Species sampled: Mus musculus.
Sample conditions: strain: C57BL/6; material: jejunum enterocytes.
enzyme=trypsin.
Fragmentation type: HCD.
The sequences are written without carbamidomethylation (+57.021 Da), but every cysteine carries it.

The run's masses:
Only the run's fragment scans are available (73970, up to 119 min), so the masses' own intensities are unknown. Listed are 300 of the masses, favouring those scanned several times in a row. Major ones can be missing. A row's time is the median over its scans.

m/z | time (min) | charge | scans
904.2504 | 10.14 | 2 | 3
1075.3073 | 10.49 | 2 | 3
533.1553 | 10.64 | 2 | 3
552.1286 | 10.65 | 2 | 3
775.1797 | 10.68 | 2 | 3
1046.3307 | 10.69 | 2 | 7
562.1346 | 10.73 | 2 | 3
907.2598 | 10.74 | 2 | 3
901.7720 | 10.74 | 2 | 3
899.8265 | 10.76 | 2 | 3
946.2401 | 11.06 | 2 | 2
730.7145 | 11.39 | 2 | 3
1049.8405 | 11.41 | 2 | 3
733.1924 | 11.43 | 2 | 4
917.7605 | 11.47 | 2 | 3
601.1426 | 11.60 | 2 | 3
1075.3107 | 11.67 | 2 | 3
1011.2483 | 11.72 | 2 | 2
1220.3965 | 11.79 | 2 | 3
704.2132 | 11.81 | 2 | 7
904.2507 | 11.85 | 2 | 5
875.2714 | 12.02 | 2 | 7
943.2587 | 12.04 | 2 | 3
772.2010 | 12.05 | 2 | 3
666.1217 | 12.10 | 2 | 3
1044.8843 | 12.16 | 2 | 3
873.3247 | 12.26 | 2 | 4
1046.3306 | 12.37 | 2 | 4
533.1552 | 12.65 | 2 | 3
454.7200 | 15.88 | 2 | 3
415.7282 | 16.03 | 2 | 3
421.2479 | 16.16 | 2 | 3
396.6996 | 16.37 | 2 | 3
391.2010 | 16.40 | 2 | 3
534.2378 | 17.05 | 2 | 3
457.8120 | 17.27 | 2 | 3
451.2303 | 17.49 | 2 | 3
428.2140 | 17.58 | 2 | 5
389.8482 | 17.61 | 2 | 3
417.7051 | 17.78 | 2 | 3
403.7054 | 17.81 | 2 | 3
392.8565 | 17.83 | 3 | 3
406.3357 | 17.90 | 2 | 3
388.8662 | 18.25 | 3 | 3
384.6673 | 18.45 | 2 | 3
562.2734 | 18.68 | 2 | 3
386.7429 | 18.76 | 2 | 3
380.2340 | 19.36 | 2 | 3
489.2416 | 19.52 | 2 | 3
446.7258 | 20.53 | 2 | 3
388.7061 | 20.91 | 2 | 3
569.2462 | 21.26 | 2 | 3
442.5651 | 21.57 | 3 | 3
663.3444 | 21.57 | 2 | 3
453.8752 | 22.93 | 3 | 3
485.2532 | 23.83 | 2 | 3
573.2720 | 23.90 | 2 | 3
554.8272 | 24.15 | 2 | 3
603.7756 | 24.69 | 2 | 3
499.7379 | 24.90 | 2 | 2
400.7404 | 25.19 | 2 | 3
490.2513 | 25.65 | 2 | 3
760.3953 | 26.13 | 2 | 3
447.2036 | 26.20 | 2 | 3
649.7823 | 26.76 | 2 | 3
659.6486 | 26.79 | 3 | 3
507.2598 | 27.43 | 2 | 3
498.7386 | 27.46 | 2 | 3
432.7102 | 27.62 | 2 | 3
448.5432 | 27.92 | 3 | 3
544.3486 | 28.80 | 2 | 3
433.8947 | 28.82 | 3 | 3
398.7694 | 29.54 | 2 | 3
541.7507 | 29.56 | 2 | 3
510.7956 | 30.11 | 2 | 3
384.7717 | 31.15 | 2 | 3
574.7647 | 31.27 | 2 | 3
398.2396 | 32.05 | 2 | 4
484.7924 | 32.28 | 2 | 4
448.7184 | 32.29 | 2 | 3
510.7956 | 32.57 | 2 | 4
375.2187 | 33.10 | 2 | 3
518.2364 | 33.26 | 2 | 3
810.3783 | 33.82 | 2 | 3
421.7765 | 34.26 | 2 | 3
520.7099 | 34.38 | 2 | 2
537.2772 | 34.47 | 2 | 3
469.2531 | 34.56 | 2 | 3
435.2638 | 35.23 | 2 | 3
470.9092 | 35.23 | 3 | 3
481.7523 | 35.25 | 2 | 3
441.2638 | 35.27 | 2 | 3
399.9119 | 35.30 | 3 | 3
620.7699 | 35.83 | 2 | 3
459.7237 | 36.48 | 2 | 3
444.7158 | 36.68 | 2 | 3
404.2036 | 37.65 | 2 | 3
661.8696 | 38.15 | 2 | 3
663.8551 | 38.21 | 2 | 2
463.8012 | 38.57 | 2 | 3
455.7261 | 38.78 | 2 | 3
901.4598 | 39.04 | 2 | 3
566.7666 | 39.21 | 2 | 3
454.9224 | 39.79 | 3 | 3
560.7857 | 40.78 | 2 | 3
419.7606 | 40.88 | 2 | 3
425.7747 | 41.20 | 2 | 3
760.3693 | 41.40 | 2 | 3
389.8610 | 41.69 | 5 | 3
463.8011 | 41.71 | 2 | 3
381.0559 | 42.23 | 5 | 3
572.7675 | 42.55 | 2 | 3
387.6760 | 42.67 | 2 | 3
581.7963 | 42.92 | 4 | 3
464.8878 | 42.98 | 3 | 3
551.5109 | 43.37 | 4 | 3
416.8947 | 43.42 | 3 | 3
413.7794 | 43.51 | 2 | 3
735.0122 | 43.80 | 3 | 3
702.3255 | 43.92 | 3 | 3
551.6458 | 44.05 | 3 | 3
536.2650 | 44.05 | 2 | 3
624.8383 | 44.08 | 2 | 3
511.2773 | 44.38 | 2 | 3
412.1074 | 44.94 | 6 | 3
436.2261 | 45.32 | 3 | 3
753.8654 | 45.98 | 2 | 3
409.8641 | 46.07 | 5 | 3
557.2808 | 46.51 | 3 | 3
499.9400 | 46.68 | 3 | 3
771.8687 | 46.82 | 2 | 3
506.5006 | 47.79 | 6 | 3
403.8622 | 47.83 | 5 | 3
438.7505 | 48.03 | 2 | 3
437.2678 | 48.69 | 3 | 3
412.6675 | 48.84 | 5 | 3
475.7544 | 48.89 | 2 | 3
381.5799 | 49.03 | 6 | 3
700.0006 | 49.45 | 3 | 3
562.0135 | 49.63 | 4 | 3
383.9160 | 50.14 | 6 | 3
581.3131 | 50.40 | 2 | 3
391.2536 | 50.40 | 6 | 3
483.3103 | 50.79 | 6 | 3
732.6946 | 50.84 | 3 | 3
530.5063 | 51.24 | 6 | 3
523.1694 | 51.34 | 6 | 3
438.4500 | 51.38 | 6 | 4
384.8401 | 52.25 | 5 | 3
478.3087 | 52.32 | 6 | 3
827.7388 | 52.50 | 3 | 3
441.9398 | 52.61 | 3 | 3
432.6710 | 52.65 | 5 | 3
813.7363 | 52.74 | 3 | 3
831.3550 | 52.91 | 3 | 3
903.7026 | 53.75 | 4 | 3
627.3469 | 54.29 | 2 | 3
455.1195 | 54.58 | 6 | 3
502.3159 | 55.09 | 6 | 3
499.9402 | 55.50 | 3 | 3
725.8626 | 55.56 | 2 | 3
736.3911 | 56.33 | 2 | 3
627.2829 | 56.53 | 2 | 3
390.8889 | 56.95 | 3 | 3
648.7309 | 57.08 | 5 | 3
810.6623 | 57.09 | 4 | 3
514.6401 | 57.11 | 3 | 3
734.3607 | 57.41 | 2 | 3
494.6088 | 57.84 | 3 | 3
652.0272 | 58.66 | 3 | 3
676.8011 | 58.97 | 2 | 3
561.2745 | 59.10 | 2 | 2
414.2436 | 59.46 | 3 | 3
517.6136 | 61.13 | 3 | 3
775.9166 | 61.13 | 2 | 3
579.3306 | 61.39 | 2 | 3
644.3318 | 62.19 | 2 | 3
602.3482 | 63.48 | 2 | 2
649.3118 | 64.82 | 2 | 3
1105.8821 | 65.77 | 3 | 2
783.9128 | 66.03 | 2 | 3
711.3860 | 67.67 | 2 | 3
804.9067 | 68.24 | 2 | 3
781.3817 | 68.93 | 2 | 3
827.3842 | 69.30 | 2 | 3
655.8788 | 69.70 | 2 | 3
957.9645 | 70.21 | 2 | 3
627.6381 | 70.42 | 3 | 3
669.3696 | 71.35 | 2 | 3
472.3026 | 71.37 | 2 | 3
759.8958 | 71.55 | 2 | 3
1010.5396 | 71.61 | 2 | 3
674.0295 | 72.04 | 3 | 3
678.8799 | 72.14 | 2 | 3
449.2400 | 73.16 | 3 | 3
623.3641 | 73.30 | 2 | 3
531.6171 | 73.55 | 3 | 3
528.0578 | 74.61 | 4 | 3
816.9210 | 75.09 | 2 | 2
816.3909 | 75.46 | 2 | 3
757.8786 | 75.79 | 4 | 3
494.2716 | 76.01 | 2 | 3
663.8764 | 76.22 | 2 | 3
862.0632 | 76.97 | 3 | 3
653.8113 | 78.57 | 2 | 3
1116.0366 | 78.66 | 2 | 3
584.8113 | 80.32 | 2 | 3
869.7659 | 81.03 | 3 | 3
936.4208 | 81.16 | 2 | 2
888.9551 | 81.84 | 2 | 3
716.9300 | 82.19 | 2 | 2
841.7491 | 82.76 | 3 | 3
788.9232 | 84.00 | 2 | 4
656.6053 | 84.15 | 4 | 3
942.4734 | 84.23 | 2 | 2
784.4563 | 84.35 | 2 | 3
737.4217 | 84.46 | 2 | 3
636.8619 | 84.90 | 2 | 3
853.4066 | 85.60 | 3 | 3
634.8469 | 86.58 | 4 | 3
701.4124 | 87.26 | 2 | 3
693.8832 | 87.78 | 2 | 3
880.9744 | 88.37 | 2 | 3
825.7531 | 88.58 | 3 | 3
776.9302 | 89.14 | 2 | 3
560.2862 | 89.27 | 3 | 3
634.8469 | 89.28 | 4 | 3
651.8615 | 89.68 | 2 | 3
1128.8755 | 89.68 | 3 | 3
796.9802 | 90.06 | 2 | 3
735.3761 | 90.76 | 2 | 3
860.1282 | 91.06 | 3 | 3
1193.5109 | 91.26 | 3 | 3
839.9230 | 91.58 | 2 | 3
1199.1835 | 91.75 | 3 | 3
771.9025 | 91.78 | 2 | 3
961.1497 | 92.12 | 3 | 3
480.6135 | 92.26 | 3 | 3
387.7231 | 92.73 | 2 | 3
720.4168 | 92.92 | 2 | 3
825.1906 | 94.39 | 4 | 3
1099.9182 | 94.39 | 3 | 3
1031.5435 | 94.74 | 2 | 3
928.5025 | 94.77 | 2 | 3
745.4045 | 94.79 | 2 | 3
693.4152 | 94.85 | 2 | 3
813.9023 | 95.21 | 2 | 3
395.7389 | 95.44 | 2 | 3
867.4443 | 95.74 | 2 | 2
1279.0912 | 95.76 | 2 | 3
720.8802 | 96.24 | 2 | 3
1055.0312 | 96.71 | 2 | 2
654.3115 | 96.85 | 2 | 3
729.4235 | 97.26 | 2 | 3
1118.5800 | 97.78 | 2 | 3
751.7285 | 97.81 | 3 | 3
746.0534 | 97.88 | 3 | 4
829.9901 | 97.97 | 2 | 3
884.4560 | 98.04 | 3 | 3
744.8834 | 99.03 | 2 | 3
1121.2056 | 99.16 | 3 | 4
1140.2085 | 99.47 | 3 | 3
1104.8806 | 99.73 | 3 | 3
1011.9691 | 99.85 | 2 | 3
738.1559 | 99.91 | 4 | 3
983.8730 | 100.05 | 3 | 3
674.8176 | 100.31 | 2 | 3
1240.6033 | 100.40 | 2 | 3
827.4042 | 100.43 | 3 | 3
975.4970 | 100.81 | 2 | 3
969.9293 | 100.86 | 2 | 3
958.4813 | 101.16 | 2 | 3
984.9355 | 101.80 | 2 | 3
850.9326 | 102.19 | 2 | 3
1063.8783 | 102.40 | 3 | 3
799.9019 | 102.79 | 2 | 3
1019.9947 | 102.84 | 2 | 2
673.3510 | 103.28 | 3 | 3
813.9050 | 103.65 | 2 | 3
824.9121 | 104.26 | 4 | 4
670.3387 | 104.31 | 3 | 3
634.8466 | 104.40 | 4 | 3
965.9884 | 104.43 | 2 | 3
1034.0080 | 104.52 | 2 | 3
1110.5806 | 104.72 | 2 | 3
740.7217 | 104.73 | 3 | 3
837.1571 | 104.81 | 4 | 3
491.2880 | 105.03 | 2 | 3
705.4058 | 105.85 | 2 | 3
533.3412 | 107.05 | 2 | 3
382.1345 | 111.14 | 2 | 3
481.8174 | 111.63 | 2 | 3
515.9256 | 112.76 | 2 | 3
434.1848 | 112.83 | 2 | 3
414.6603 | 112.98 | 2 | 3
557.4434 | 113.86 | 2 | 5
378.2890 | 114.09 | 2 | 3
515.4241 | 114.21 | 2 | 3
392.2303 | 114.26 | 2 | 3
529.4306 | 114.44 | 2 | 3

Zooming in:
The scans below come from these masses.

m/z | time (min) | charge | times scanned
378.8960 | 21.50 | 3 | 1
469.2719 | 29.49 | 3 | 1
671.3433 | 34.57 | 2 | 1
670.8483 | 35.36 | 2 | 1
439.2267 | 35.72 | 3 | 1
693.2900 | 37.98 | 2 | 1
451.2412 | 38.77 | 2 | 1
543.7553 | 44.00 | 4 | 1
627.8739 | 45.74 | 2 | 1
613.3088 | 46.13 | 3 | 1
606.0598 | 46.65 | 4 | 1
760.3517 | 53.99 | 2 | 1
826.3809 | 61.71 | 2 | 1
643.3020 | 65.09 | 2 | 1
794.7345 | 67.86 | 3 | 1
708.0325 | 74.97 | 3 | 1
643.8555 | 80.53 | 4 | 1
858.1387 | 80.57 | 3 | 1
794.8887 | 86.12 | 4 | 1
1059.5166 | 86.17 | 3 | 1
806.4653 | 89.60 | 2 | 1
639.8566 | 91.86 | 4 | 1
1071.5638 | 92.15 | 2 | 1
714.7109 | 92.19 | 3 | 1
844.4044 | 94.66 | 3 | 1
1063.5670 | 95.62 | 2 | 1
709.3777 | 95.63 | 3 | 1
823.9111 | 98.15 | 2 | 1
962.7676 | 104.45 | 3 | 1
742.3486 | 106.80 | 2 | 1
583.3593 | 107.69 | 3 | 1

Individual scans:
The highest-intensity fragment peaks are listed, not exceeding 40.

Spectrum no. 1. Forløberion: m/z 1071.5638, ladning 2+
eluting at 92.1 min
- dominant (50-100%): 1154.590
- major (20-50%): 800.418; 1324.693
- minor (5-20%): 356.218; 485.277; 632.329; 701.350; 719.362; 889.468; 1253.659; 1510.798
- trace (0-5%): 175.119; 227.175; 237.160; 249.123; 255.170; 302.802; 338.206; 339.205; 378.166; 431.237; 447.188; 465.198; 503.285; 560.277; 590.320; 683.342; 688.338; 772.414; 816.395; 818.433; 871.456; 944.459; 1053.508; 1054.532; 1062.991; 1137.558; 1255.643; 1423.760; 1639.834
First choice: (ac)-LVTFESVAVPLQQGAEQQR [strong, 85%]
Peaks accounted for: y1 = 175.119 | y3 = 431.237 | y4 = 560.277 | y6 = 688.338 | y7 = 816.395 | y8 = 944.459 | y10 = 1154.590 | y11 = 1253.659 | y12 = 1324.693 | y13 = 1423.760 | y14 = 1510.798 | y15 = 1639.834 | b2 = 255.170 | b3 = 356.218 | b4 = 503.285 | b5 = 632.329 | b6 = 719.362 | b7 = 818.433 | b8 = 889.468 | y10-NH3 = 1137.558 | b2-H2O = 237.160 | b3-H2O = 338.206 | b4-H2O = 485.277 | b6-H2O = 701.350 | b7-H2O = 800.418 | b8-H2O = 871.456 | a2 = 227.175 | internal-TF = 249.123 | internal-PLQ = 339.205 | internal-TFE = 378.166 | internal-TFES = 465.198

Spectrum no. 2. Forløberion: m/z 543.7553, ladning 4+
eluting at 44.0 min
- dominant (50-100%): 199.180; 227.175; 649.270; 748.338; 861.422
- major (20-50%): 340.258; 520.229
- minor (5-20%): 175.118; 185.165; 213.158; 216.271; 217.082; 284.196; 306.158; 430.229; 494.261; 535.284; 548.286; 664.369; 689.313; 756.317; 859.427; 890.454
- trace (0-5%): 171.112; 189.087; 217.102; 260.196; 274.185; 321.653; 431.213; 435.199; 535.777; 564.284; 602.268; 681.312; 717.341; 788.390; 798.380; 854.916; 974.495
First choice: HDKTEDDADREAQLLEMR [strong, 90%]
Peaks accounted for: y1 = 175.118 | y2 = 306.158 | y3 = 435.199 | y4 = 548.286 | b13^2 = 756.317
Probable co-eluting peptide: LIIVEGCQR, 2+, precursor 544.30. Ions: b2 = 227.175 | b3 = 340.258 | y4 = 520.229 | y5 = 649.270 | y6 = 748.338 | y7 = 861.422

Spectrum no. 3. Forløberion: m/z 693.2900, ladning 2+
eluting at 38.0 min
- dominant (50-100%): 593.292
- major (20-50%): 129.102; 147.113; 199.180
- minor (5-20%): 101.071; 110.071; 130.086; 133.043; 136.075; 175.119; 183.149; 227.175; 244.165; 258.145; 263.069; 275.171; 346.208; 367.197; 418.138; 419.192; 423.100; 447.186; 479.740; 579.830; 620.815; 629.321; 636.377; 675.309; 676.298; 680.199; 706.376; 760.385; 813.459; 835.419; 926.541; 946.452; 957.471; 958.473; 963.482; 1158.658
First choice: M(ox)DCQEIPEGYK [very strong, 99%]
Peaks accounted for: y1 = 147.113 | y3 = 367.197 | y5 = 593.292 | y6 = 706.376 | y7 = 835.419 | y8 = 963.482 | b2 = 263.069 | b3 = 423.100 | b5 = 680.199 | y1-H2O = 129.102 | y1-NH3 = 130.086 | y8-NH3 = 946.452 | internal-CQE = 418.138 | internal-PEGY = 447.186 | imm(Q) = 101.071 | imm(C(cam)) = 133.043 | imm(Y) = 136.075

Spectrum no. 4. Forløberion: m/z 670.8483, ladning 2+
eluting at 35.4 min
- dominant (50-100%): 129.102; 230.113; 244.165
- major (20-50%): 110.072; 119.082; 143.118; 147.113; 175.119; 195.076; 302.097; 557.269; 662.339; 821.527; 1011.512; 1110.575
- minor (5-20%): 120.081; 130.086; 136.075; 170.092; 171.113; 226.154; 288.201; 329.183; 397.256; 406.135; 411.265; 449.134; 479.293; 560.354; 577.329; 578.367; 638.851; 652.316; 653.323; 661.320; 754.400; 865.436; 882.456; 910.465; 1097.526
First choice: DDAM(ox)APGPVKVPK [strong, 90%]
Peaks accounted for: y1 = 147.113 | y2 = 244.165 | y8 = 821.527 | y8^2 = 411.265 | b3 = 302.097 | b4 = 449.134 | b11 = 1097.526 | y1-H2O = 129.102 | y1-NH3 = 130.086 | y2-H2O = 226.154 | p-CH4SO^2 = 638.851 | p-NH3^2 = 662.339 | internal-PGPVKV = 578.367
Probable co-eluting peptide: TQVEQEVEHLK, 2+, precursor 670.35. Ions: b2 = 230.113 | b3 = 329.183 | y3 = 397.256 | y8 = 1011.512 | y9 = 1110.575

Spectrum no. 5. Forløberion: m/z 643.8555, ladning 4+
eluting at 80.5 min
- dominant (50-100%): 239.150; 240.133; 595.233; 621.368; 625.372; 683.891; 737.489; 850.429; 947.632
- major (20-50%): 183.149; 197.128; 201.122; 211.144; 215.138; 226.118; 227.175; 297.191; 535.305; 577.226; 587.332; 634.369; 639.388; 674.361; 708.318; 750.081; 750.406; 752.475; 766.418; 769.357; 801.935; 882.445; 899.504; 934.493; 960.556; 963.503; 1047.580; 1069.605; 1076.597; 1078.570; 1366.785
First choice: AGPVLSVSHGMGIPSIGIM(ox)LHELIK [strong, 90%]
Peaks accounted for: y5 = 639.388 | y6 = 752.475 | y7 = 899.504 | y9 = 1069.605 | y9^2 = 535.305 | y12 = 1366.785 | y12^2 = 683.891 | y21^3 = 750.081 | b3 = 226.118 | y5-H2O = 621.368

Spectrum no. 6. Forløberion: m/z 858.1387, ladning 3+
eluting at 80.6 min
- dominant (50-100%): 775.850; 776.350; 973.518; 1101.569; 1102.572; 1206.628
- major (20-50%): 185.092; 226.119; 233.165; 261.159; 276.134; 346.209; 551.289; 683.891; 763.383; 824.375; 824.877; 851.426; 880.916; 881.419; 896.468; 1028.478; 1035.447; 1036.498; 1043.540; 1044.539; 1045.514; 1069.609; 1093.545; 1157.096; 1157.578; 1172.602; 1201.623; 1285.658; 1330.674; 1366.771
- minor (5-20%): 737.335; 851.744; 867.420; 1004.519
The same neutral mass as scan 5, at another charge and at about the same time. Shared peaks include that scan's b3, y9, y12 and y12^2.
First choice: AGPVLSVSHGMGIPSIGIM(ox)LHELIK [weak, 60%]
Peaks accounted for: y9 = 1069.609 | y12 = 1366.771 | y12^2 = 683.891 | b3 = 226.119 | b12 = 1093.545 | b13 = 1206.628 | b23^2 = 1157.096

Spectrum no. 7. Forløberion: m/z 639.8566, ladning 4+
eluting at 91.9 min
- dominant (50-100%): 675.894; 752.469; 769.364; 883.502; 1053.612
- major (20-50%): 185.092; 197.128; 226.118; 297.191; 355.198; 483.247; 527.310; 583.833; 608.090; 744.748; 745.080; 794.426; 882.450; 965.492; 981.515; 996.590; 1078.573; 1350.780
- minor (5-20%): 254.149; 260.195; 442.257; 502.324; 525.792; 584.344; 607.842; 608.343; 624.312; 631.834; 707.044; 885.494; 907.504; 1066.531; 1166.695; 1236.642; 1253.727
Relative to scan 5, this peptide measures about 16.00 Da lighter. Shared peaks include that scan's b3 and y6. Moved by the same mass, divided by the ion's charge: scan 5's y7 to 883.502, y9 to 1053.612, y9^2 to 527.310, y12 to 1350.780, y12^2 to 675.894.
First choice: AGPVLSVSHGMGIPSIGIMLHELIK [very strong, 99%]
Peaks accounted for: y2 = 260.195 | y4 = 502.324 | y6 = 752.469 | y7 = 883.502 | y7^2 = 442.257 | y8 = 996.590 | y9 = 1053.612 | y9^2 = 527.310 | y10 = 1166.695 | y11 = 1253.727 | y12 = 1350.780 | y12^2 = 675.894 | y20^3 = 707.044 | y21^3 = 744.748 | y23^4 = 607.842 | b3 = 226.118 | internal-PS = 185.092 | internal-PV = 197.128 | internal-GPV = 254.149 | internal-GIPS = 355.198 | y23^4 13C = 608.090 | y23^4 13C2 = 608.343 | y21^3 13C = 745.080

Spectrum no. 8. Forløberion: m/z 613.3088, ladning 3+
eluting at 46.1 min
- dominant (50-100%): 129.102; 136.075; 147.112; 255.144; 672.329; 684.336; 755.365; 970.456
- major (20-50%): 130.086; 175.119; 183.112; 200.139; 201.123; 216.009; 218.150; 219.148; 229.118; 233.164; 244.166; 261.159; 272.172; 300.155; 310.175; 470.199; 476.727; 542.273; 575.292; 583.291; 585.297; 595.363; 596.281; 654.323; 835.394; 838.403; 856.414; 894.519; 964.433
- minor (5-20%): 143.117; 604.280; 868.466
First choice: AVREESPSNLATLCYK [very strong, 99%]
Peaks accounted for: y1 = 147.112 | y2 = 310.175 | y4 = 583.291 | y5 = 684.336 | b5 = 585.297 | b6 = 672.329 | b8 = 856.414 | b9 = 970.456 | b10^2 = 542.273 | y1-H2O = 129.102 | y1-NH3 = 130.086 | b6-H2O = 654.323 | b8-H2O = 838.403 | b9-H2O^2 = 476.727 | a2 = 143.117 | imm(Y) = 136.075

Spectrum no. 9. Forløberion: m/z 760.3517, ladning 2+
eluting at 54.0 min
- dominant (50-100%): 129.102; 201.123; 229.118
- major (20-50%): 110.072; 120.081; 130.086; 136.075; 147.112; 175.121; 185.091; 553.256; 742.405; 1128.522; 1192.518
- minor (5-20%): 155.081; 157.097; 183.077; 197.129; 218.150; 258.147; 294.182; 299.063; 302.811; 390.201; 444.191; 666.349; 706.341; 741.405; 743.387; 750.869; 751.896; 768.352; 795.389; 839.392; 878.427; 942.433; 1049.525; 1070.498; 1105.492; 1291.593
First choice: VEVSYM(ox)EIYNEK [very strong, 99%]
Peaks accounted for: y1 = 147.112 | y3 = 390.201 | y4 = 553.256 | y5 = 666.349 | y6 = 795.389 | y7 = 942.433 | y8 = 1105.492 | y9 = 1192.518 | y10 = 1291.593 | b2 = 229.118 | y1-H2O = 129.102 | y1-NH3 = 130.086 | y2-H2O = 258.147 | y7-CH4SO = 878.427 | y9-CH4SO = 1128.522 | a2 = 201.123 | imm(Y) = 136.075

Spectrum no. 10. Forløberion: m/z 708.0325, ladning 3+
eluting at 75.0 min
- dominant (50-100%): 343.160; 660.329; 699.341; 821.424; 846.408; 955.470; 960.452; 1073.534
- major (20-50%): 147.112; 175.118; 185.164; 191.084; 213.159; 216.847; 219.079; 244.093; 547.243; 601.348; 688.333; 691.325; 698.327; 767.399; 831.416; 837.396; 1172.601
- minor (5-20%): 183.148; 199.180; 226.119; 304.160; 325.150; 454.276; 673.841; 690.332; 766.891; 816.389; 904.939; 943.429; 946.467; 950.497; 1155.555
First choice: LVTFESVAVPLQQGAEQQR and a sodium ion in place of a proton (+21.982 Da), position not fixed by the fragments [weak, 40%]
Peaks accounted for: y1 = 175.118 | y6 = 688.333 | y7 = 816.389 | y15^2 = 831.416 | y16^2 = 904.939 | y17^2 = 955.470 | b2 = 213.159 | b6 = 699.341 | y17-H2O^2 = 946.467 | b9-H2O = 950.497 | a2 = 185.164

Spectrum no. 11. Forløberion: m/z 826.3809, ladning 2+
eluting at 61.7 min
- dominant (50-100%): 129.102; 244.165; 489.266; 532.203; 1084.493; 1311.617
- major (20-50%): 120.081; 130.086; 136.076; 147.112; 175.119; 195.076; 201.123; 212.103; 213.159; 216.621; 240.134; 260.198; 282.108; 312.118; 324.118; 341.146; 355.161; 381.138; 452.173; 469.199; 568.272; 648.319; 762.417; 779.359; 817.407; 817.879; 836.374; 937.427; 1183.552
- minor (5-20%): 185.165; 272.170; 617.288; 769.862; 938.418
First choice: NPEGAVFTW(diox)EPSTGK [strong, 85%]
Peaks accounted for: y1 = 147.112 | y5 = 489.266 | y7 = 836.374 | y8 = 937.427 | y9 = 1084.493 | y10 = 1183.552 | y12 = 1311.617 | b2 = 212.103 | b3 = 341.146 | b5 = 469.199 | b6 = 568.272 | y1-H2O = 129.102 | y1-NH3 = 130.086 | b2-NH3 = 195.076 | b3-NH3 = 324.118 | b4-NH3 = 381.138 | b5-NH3 = 452.173 | p-NH3^2 = 817.879 | internal-PEGA = 355.161 | internal-W(diox)EPS = 532.203 | imm(F) = 120.081

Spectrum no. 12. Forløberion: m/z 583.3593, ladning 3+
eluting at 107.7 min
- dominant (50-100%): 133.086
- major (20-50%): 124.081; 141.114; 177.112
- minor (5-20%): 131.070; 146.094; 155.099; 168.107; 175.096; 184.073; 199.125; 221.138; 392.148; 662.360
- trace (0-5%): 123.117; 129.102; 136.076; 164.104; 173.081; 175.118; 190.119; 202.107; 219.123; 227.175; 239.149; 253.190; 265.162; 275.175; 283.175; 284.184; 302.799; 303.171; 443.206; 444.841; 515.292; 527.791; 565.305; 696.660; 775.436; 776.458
First choice: unknown

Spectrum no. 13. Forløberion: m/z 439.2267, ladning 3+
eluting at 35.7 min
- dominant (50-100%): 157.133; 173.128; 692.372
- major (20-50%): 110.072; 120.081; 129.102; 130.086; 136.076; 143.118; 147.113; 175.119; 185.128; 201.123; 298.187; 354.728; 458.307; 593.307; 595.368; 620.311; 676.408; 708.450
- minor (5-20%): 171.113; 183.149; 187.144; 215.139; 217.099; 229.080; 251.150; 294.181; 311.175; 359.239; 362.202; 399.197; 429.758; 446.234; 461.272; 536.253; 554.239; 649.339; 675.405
First choice: H(ox)RPELIEYDK [weak, 60%]; HRP(ox)ELIEYDK [very weak, 15%]
Peaks accounted for under the best match: y1 = 147.113 | y4 = 554.239 | b4 = 536.253 | b5 = 649.339 | b7^2 = 446.234 | y1-H2O = 129.102 | y1-NH3 = 130.086 | imm(H) = 110.072 | imm(Y) = 136.076

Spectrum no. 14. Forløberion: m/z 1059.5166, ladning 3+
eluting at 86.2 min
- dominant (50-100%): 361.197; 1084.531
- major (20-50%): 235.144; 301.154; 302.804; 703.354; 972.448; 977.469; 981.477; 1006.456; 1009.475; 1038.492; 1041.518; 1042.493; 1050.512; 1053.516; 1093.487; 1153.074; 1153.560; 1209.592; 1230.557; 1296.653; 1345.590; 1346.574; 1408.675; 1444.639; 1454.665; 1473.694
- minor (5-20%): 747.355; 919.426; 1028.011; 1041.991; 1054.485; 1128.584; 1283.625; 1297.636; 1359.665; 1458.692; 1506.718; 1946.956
First choice: YVEGYFLHPTGLEILVDHSSTDVQDWR [strong, 90%]
Peaks accounted for: y2 = 361.197 | y5 = 703.354 | y7 = 919.426 | y8 = 1006.456 | y9 = 1093.487 | y10 = 1230.557 | y11 = 1345.590 | y12 = 1444.639 | y19^2 = 1084.531 | y20^2 = 1153.074 | y21^2 = 1209.592 | b8 = 1009.475 | b13 = 1506.718 | b17 = 1946.956 | b25^2 = 1408.675 | b12-H2O = 1359.665 | a2 = 235.144 | a8 = 981.477 | p-H2O^3 = 1053.516

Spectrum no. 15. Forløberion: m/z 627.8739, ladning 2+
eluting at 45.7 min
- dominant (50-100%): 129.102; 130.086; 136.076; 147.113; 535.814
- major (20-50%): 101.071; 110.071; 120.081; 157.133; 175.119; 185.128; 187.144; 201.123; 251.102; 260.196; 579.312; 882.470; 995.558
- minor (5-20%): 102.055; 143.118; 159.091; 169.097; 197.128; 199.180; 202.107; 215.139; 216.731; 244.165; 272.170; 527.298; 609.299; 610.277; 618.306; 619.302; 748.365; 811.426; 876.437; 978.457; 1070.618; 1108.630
First choice: LAPDRESLLLK [strong, 90%]
Peaks accounted for: y1 = 147.113 | y2 = 260.196 | y9 = 1070.618 | y9^2 = 535.814 | b2 = 185.128 | b8 = 882.470 | b9 = 995.558 | b10 = 1108.630 | y1-H2O = 129.102 | y1-NH3 = 130.086 | y9-NH3^2 = 527.298 | a2 = 157.133 | imm(E) = 102.055

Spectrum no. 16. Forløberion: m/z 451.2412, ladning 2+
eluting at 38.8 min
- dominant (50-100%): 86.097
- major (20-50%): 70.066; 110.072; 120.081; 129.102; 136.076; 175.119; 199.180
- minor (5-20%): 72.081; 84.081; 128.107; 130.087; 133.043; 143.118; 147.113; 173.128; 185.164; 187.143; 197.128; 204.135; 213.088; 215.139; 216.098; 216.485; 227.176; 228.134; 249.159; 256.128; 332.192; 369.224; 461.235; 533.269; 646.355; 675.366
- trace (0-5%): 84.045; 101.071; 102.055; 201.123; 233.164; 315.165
First choice: (ac)-NVLAESAR [very weak, 35%]
Peaks accounted for: y1 = 175.119 | y5 = 533.269 | y6 = 646.355 | b2 = 256.128 | y6-NH3^2 = 315.165 | a2 = 228.134 | imm(V) = 72.081 | imm(E-H2O) = 84.045 | imm(L/I) = 86.097 | imm(E) = 102.055

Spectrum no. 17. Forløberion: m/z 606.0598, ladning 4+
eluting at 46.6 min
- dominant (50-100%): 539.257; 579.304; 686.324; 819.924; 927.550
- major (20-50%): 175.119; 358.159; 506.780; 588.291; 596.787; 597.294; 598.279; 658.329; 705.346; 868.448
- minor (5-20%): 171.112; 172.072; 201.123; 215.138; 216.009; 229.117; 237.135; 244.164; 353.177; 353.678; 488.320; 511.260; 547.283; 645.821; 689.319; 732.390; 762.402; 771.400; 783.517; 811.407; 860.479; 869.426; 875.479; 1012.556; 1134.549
First choice: HVSSGAFPPSTNEHLKEDLSLR [strong, 90%]
Peaks accounted for: y1 = 175.119 | y4 = 488.320 | y6 = 732.390 | y7 = 860.479 | y13^2 = 771.400 | y14^2 = 819.924 | y15^2 = 868.448 | y15^3 = 579.304 | b2 = 237.135 | b6 = 539.257 | b7 = 686.324 | y13-H2O^2 = 762.402 | y14-NH3^2 = 811.407 | a6 = 511.260 | a7 = 658.329 | internal-LS = 201.123 | internal-DL = 229.117 | internal-EDL = 358.159

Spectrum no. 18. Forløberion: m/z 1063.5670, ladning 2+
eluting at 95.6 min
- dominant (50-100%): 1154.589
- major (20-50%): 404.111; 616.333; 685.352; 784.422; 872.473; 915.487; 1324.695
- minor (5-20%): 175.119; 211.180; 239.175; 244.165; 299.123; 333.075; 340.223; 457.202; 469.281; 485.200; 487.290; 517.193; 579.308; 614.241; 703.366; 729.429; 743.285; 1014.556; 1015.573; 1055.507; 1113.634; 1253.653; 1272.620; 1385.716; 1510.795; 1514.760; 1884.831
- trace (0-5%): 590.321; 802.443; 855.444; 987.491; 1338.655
Compared with scan 1, the neutral mass is about 15.99 Da lighter. The peaks in common include scan 1's y1, y10, y11, y12 and y14. Moved by the same mass: that scan's b2 to 239.175, b3 to 340.223, b4 to 487.290, b5 to 616.333, b6 to 703.366.
First choice: (+26)-LVTFESVAVPLQQGAEQQR [strong, 90%]
Peaks accounted for: y1 = 175.119 | y10 = 1154.589 | y11 = 1253.653 | y12 = 1324.695 | y14 = 1510.795 | b2 = 239.175 | b3 = 340.223 | b4 = 487.290 | b5 = 616.333 | b6 = 703.366 | b4-H2O = 469.281 | b6-H2O = 685.352 | b7-H2O = 784.422 | a2 = 211.180 | internal-AEQQ = 457.202

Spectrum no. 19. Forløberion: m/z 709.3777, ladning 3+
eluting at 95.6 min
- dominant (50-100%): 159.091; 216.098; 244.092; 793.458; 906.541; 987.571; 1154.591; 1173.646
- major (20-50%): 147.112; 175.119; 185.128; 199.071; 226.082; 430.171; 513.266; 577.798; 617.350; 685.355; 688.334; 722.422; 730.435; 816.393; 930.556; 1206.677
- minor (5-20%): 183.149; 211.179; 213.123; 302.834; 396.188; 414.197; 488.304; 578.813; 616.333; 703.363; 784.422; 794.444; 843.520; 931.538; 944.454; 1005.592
First choice: (+26)-LVTFESVAVPLQQGAEQQR [very weak, 35%]
Peaks accounted for: y1 = 175.119 | y6 = 688.334 | y7 = 816.393 | y8 = 944.454 | y10 = 1154.591 | y10^2 = 577.798 | b5 = 616.333 | b6 = 703.363 | b6-H2O = 685.355 | b7-H2O = 784.422 | a2 = 211.179

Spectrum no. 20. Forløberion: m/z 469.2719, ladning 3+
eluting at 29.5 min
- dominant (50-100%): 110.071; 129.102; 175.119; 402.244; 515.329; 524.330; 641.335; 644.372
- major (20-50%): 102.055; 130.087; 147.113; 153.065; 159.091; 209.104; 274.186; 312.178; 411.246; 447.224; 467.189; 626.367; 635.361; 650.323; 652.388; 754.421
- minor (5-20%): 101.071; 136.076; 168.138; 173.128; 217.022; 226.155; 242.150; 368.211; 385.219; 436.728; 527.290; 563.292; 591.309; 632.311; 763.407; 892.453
First choice: LRQENLQLVHR [very strong, 99%]
Peaks accounted for: y1 = 175.119 | y2 = 312.178 | y3 = 411.246 | y4 = 524.330 | y5 = 652.388 | b4 = 527.290 | b5 = 641.335 | b6 = 754.421 | y5-NH3 = 635.361 | imm(Q) = 101.071 | imm(E) = 102.055 | imm(H) = 110.071
Probable co-eluting peptide: KPHAESLELQVR, 3+, precursor 469.60. Ions: b2 = 226.155 | y2 = 274.186 | y3 = 402.244 | y4 = 515.329 | b5 = 563.292 | y5 = 644.372 | b6 = 650.323 | b7 = 763.407 | b8 = 892.453

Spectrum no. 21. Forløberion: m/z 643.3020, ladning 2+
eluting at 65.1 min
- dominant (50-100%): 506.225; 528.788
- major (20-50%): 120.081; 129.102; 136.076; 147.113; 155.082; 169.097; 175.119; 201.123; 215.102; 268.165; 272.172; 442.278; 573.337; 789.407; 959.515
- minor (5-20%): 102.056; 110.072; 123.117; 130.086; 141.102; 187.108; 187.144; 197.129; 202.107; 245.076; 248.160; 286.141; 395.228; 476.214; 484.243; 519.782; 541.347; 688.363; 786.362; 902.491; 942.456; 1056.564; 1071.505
First choice: VDEGVDEFFTK [very strong, 99%]
Peaks accounted for: y1 = 147.113 | y2 = 248.160 | y3 = 395.228 | y6 = 786.362 | y8 = 942.456 | y9 = 1071.505 | b2 = 215.102 | y1-H2O = 129.102 | y1-NH3 = 130.086 | a2 = 187.108 | imm(E) = 102.056 | imm(F) = 120.081

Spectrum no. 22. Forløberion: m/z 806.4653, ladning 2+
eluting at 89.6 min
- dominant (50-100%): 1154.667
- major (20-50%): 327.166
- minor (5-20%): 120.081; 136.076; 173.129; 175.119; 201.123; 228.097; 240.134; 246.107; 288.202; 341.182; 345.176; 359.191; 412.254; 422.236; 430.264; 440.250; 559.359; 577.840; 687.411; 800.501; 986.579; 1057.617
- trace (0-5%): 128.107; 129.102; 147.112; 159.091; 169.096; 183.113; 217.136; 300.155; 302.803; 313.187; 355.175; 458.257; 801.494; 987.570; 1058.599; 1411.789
First choice: VTGSIPAWLQGTLLR [very strong, 99%]
Peaks accounted for: y1 = 175.119 | y2 = 288.202 | y5 = 559.359 | y6 = 687.411 | y7 = 800.501 | y8 = 986.579 | y9 = 1057.617 | y10 = 1154.667 | y10^2 = 577.840 | y13 = 1411.789 | b2 = 201.123 | b4 = 345.176 | b5 = 458.257 | b2-H2O = 183.113 | b3-H2O = 240.134 | b4-H2O = 327.166 | b5-H2O = 440.250 | a2 = 173.129 | a5 = 430.264 | internal-PA = 169.096 | internal-TGS-H2O = 228.097 | internal-TGS = 246.107 | internal-PAW = 355.175 | internal-TGSI = 359.191 | imm(W) = 159.091

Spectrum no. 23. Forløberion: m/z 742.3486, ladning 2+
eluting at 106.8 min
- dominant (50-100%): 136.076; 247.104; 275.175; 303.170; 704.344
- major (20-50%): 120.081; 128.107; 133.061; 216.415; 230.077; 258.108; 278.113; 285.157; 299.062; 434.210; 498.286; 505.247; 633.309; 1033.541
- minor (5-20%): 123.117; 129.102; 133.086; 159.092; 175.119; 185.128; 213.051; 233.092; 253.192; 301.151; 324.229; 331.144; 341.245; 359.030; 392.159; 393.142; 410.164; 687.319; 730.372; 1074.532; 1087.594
First choice: (ac)-LFMAQALQEYNN [strong, 90%]
Peaks accounted for: y1 = 133.061 | y2 = 247.104 | y3 = 410.164 | b2 = 303.170 | b3 = 434.210 | b4 = 505.247 | b5 = 633.309 | b6 = 704.344 | b9 = 1074.532 | y2-NH3 = 230.077 | y3-H2O = 392.159 | y3-NH3 = 393.142 | b2-H2O = 285.157 | b6-NH3 = 687.319 | a1 = 128.107 | a2 = 275.175 | internal-AL = 185.128 | internal-QE = 258.108 | internal-YN = 278.113 | internal-MAQ = 331.144 | imm(F) = 120.081 | imm(Y) = 136.076

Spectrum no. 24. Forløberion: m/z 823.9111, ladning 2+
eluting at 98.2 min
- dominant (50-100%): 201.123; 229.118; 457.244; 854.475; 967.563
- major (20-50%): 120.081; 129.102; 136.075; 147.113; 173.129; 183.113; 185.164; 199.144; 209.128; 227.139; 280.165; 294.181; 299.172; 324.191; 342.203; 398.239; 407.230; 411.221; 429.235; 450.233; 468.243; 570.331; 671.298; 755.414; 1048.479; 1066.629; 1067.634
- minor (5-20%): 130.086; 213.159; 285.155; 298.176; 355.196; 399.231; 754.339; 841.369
First choice: (+26)-ISATSIFFESMPYK [strong, 85%]
Peaks accounted for: y1 = 147.113 | y3 = 407.230 | y6 = 754.339 | y8 = 1048.479 | b2 = 227.139 | b3 = 298.176 | y1-H2O = 129.102 | y1-NH3 = 130.086 | b2-H2O = 209.128 | b3-H2O = 280.165 | b5-H2O = 468.243 | a2 = 199.144 | imm(F) = 120.081 | imm(Y) = 136.075

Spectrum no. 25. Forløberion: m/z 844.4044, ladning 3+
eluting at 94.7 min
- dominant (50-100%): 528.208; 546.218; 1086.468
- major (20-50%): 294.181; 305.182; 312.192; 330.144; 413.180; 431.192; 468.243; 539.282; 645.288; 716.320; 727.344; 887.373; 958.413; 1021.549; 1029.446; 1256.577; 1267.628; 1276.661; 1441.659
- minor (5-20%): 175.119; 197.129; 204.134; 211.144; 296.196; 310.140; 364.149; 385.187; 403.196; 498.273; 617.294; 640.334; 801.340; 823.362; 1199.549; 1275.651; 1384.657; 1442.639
First choice: LSFVDVATGSLGQGLGAACGMAYTGK [strong, 90%]
Peaks accounted for: y2 = 204.134 | y3 = 305.182 | y4 = 468.243 | y5 = 539.282 | y7 = 727.344 | y8 = 887.373 | y9 = 958.413 | y10 = 1029.446 | y11 = 1086.468 | y12 = 1199.549 | y13 = 1256.577 | y15 = 1441.659 | b13 = 1275.651

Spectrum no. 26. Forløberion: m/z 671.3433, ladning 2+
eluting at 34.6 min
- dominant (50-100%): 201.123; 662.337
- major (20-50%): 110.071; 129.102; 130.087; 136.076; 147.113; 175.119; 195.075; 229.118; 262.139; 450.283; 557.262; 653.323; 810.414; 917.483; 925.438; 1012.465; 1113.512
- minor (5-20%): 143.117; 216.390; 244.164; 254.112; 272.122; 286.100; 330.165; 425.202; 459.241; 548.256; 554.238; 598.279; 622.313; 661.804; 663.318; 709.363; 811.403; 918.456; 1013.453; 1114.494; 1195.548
First choice: (ac)-HRPELIEYDK [very weak, 25%]
Peaks accounted for: y1 = 147.113 | y2 = 262.139 | y3 = 425.202 | y4 = 554.238 | b7 = 917.483 | b7^2 = 459.241 | b9^2 = 598.279 | y1-H2O = 129.102 | y1-NH3 = 130.087 | p-H2O^2 = 662.337 | imm(H) = 110.071 | imm(Y) = 136.076

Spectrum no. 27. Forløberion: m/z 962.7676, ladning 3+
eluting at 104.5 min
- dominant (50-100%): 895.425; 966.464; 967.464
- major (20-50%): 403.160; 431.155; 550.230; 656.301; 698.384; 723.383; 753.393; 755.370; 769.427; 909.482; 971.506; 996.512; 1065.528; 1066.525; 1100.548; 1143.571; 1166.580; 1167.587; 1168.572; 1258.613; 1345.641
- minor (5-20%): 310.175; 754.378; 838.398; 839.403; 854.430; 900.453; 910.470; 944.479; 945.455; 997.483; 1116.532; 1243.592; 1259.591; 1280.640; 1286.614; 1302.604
First choice: M(ox)RNGSYIKAMGDEDSGDSDTSPKPSPK [very weak, 30%]; MRNGSYIKAM(ox)GDEDSGDSDTSPKPSPK [very weak, 5%]
Peaks accounted for under the best match: y13 = 1302.604 | b7 = 838.398 | b8 = 966.464 | b10 = 1168.572 | b8 13C = 967.464

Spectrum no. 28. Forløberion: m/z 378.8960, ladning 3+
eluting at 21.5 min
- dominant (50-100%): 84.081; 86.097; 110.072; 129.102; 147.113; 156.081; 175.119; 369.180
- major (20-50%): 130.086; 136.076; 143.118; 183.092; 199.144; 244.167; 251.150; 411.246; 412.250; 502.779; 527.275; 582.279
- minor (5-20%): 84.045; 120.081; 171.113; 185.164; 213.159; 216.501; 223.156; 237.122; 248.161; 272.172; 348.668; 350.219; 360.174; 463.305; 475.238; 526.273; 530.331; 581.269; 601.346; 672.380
First choice: HLVLAGGSKPR [very strong, 99%]
Peaks accounted for: y1 = 175.119 | y2 = 272.172 | y6 = 601.346 | y7 = 672.380 | b2 = 251.150 | b3 = 350.219 | b4 = 463.305 | a2 = 223.156 | imm(K-NH3) = 84.081 | imm(L/I) = 86.097 | imm(H) = 110.072

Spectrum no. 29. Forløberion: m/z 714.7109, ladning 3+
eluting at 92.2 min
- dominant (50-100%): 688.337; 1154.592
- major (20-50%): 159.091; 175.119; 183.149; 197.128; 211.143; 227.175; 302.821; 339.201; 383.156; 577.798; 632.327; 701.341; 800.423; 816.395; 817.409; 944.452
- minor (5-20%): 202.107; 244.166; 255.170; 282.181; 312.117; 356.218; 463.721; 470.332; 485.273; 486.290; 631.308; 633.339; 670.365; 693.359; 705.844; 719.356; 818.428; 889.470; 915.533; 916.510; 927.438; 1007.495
The same neutral mass as scan 1, in a different charge state and at about the same time. Recurring here: scan 1's b6, b7, b8, y1, y6, y7, y8 and y10.
First choice: (ac)-LVTFESVAVPLQQGAEQQR [strong, 85%]
Peaks accounted for: y1 = 175.119 | y5 = 631.308 | y6 = 688.337 | y7 = 816.395 | y8 = 944.452 | y10 = 1154.592 | y10^2 = 577.798 | b2 = 255.170 | b3 = 356.218 | b5 = 632.327 | b6 = 719.356 | b7 = 818.428 | b8 = 889.470 | y8-NH3 = 927.438 | y8-H2O^2 = 463.721 | b4-H2O = 485.273 | b6-H2O = 701.341 | b7-H2O = 800.423 | a2 = 227.175 | internal-PL-CO = 183.149 | internal-VP = 197.128 | internal-PL = 211.143 | internal-PLQ = 339.201

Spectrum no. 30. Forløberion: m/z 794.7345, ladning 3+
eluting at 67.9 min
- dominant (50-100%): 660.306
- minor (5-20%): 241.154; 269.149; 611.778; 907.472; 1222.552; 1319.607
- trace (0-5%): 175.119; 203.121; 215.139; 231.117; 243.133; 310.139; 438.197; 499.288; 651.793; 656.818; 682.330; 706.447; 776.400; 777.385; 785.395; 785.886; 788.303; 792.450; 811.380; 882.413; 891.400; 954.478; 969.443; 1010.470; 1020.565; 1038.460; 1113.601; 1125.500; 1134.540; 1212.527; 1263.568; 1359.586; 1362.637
First choice: LEGIDKYEDAEVLDSTSTGIVK [strong, 90%]
Peaks accounted for: y8 = 792.450 | y9 = 907.472 | y10 = 1020.565 | b2 = 243.133 | b10 = 1134.540 | b11 = 1263.568 | b12 = 1362.637 | a2 = 215.139
Probable co-eluting peptide: VMFSSFGQIEECR, 2+, precursor 795.36. Ions: y1 = 175.119 | b2 = 231.117 | y7 = 891.400 | y8 = 1038.460 | y9 = 1125.500 | y10 = 1212.527

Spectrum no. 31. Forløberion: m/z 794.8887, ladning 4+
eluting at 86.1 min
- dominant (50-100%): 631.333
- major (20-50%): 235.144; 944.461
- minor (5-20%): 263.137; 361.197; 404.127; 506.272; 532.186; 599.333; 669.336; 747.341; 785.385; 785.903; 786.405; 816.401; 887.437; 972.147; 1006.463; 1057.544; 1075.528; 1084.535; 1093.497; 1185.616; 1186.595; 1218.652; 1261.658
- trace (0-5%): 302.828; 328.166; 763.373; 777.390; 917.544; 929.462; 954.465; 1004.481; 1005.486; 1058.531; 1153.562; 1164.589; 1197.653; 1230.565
Same neutral mass as scan 14, in a different charge state and at about the same time. Shared peaks include scan 14's y2, y8, y9, y10 and y19^2.
First choice: YVEGYFLHPTGLEILVDHSSTDVQDWR [weak, 60%]
Peaks accounted for: y2 = 361.197 | y8 = 1006.463 | y9 = 1093.497 | y10 = 1230.565 | y19^2 = 1084.535 | y25^3 = 972.147 | b2 = 263.137 | y19-H2O^2 = 1075.528 | a2 = 235.144

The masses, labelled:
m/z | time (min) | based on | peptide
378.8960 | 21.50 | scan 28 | HLVLAGGSKPR
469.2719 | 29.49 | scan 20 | LRQENLQLVHR
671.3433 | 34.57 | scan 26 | (ac)-HRPELIEYDK (only a guess)
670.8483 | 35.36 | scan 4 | DDAM(ox)APGPVKVPK
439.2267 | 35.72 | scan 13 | H(ox)RPELIEYDK (uncertain)
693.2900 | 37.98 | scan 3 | M(ox)DCQEIPEGYK
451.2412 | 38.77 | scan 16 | (ac)-NVLAESAR (only a guess)
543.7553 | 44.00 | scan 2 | HDKTEDDADREAQLLEMR
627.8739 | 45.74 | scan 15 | LAPDRESLLLK
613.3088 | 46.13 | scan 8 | AVREESPSNLATLCYK
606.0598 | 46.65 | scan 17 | HVSSGAFPPSTNEHLKEDLSLR
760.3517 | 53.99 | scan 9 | VEVSYM(ox)EIYNEK
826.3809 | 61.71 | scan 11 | NPEGAVFTW(diox)EPSTGK
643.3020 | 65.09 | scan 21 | VDEGVDEFFTK
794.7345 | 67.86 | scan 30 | LEGIDKYEDAEVLDSTSTGIVK
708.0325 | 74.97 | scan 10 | LVTFESVAVPLQQGAEQQR + a sodium ion in place of a proton (+21.982 Da) (site open) (only a guess)
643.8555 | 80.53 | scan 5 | AGPVLSVSHGMGIPSIGIM(ox)LHELIK
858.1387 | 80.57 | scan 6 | AGPVLSVSHGMGIPSIGIM(ox)LHELIK (uncertain)
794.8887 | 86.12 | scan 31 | YVEGYFLHPTGLEILVDHSSTDVQDWR (uncertain)
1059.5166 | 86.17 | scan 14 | YVEGYFLHPTGLEILVDHSSTDVQDWR
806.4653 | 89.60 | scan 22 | VTGSIPAWLQGTLLR
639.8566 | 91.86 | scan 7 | AGPVLSVSHGMGIPSIGIMLHELIK
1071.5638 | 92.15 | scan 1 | (ac)-LVTFESVAVPLQQGAEQQR
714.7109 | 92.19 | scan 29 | (ac)-LVTFESVAVPLQQGAEQQR
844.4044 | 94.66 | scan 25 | LSFVDVATGSLGQGLGAACGMAYTGK
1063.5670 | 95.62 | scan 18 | (+26)-LVTFESVAVPLQQGAEQQR
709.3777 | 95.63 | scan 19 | (+26)-LVTFESVAVPLQQGAEQQR (only a guess)
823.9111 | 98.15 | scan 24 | (+26)-ISATSIFFESMPYK
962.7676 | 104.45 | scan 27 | M(ox)RNGSYIKAMGDEDSGDSDTSPKPSPK (only a guess)
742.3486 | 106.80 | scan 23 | (ac)-LFMAQALQEYNN
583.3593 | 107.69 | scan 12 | not assigned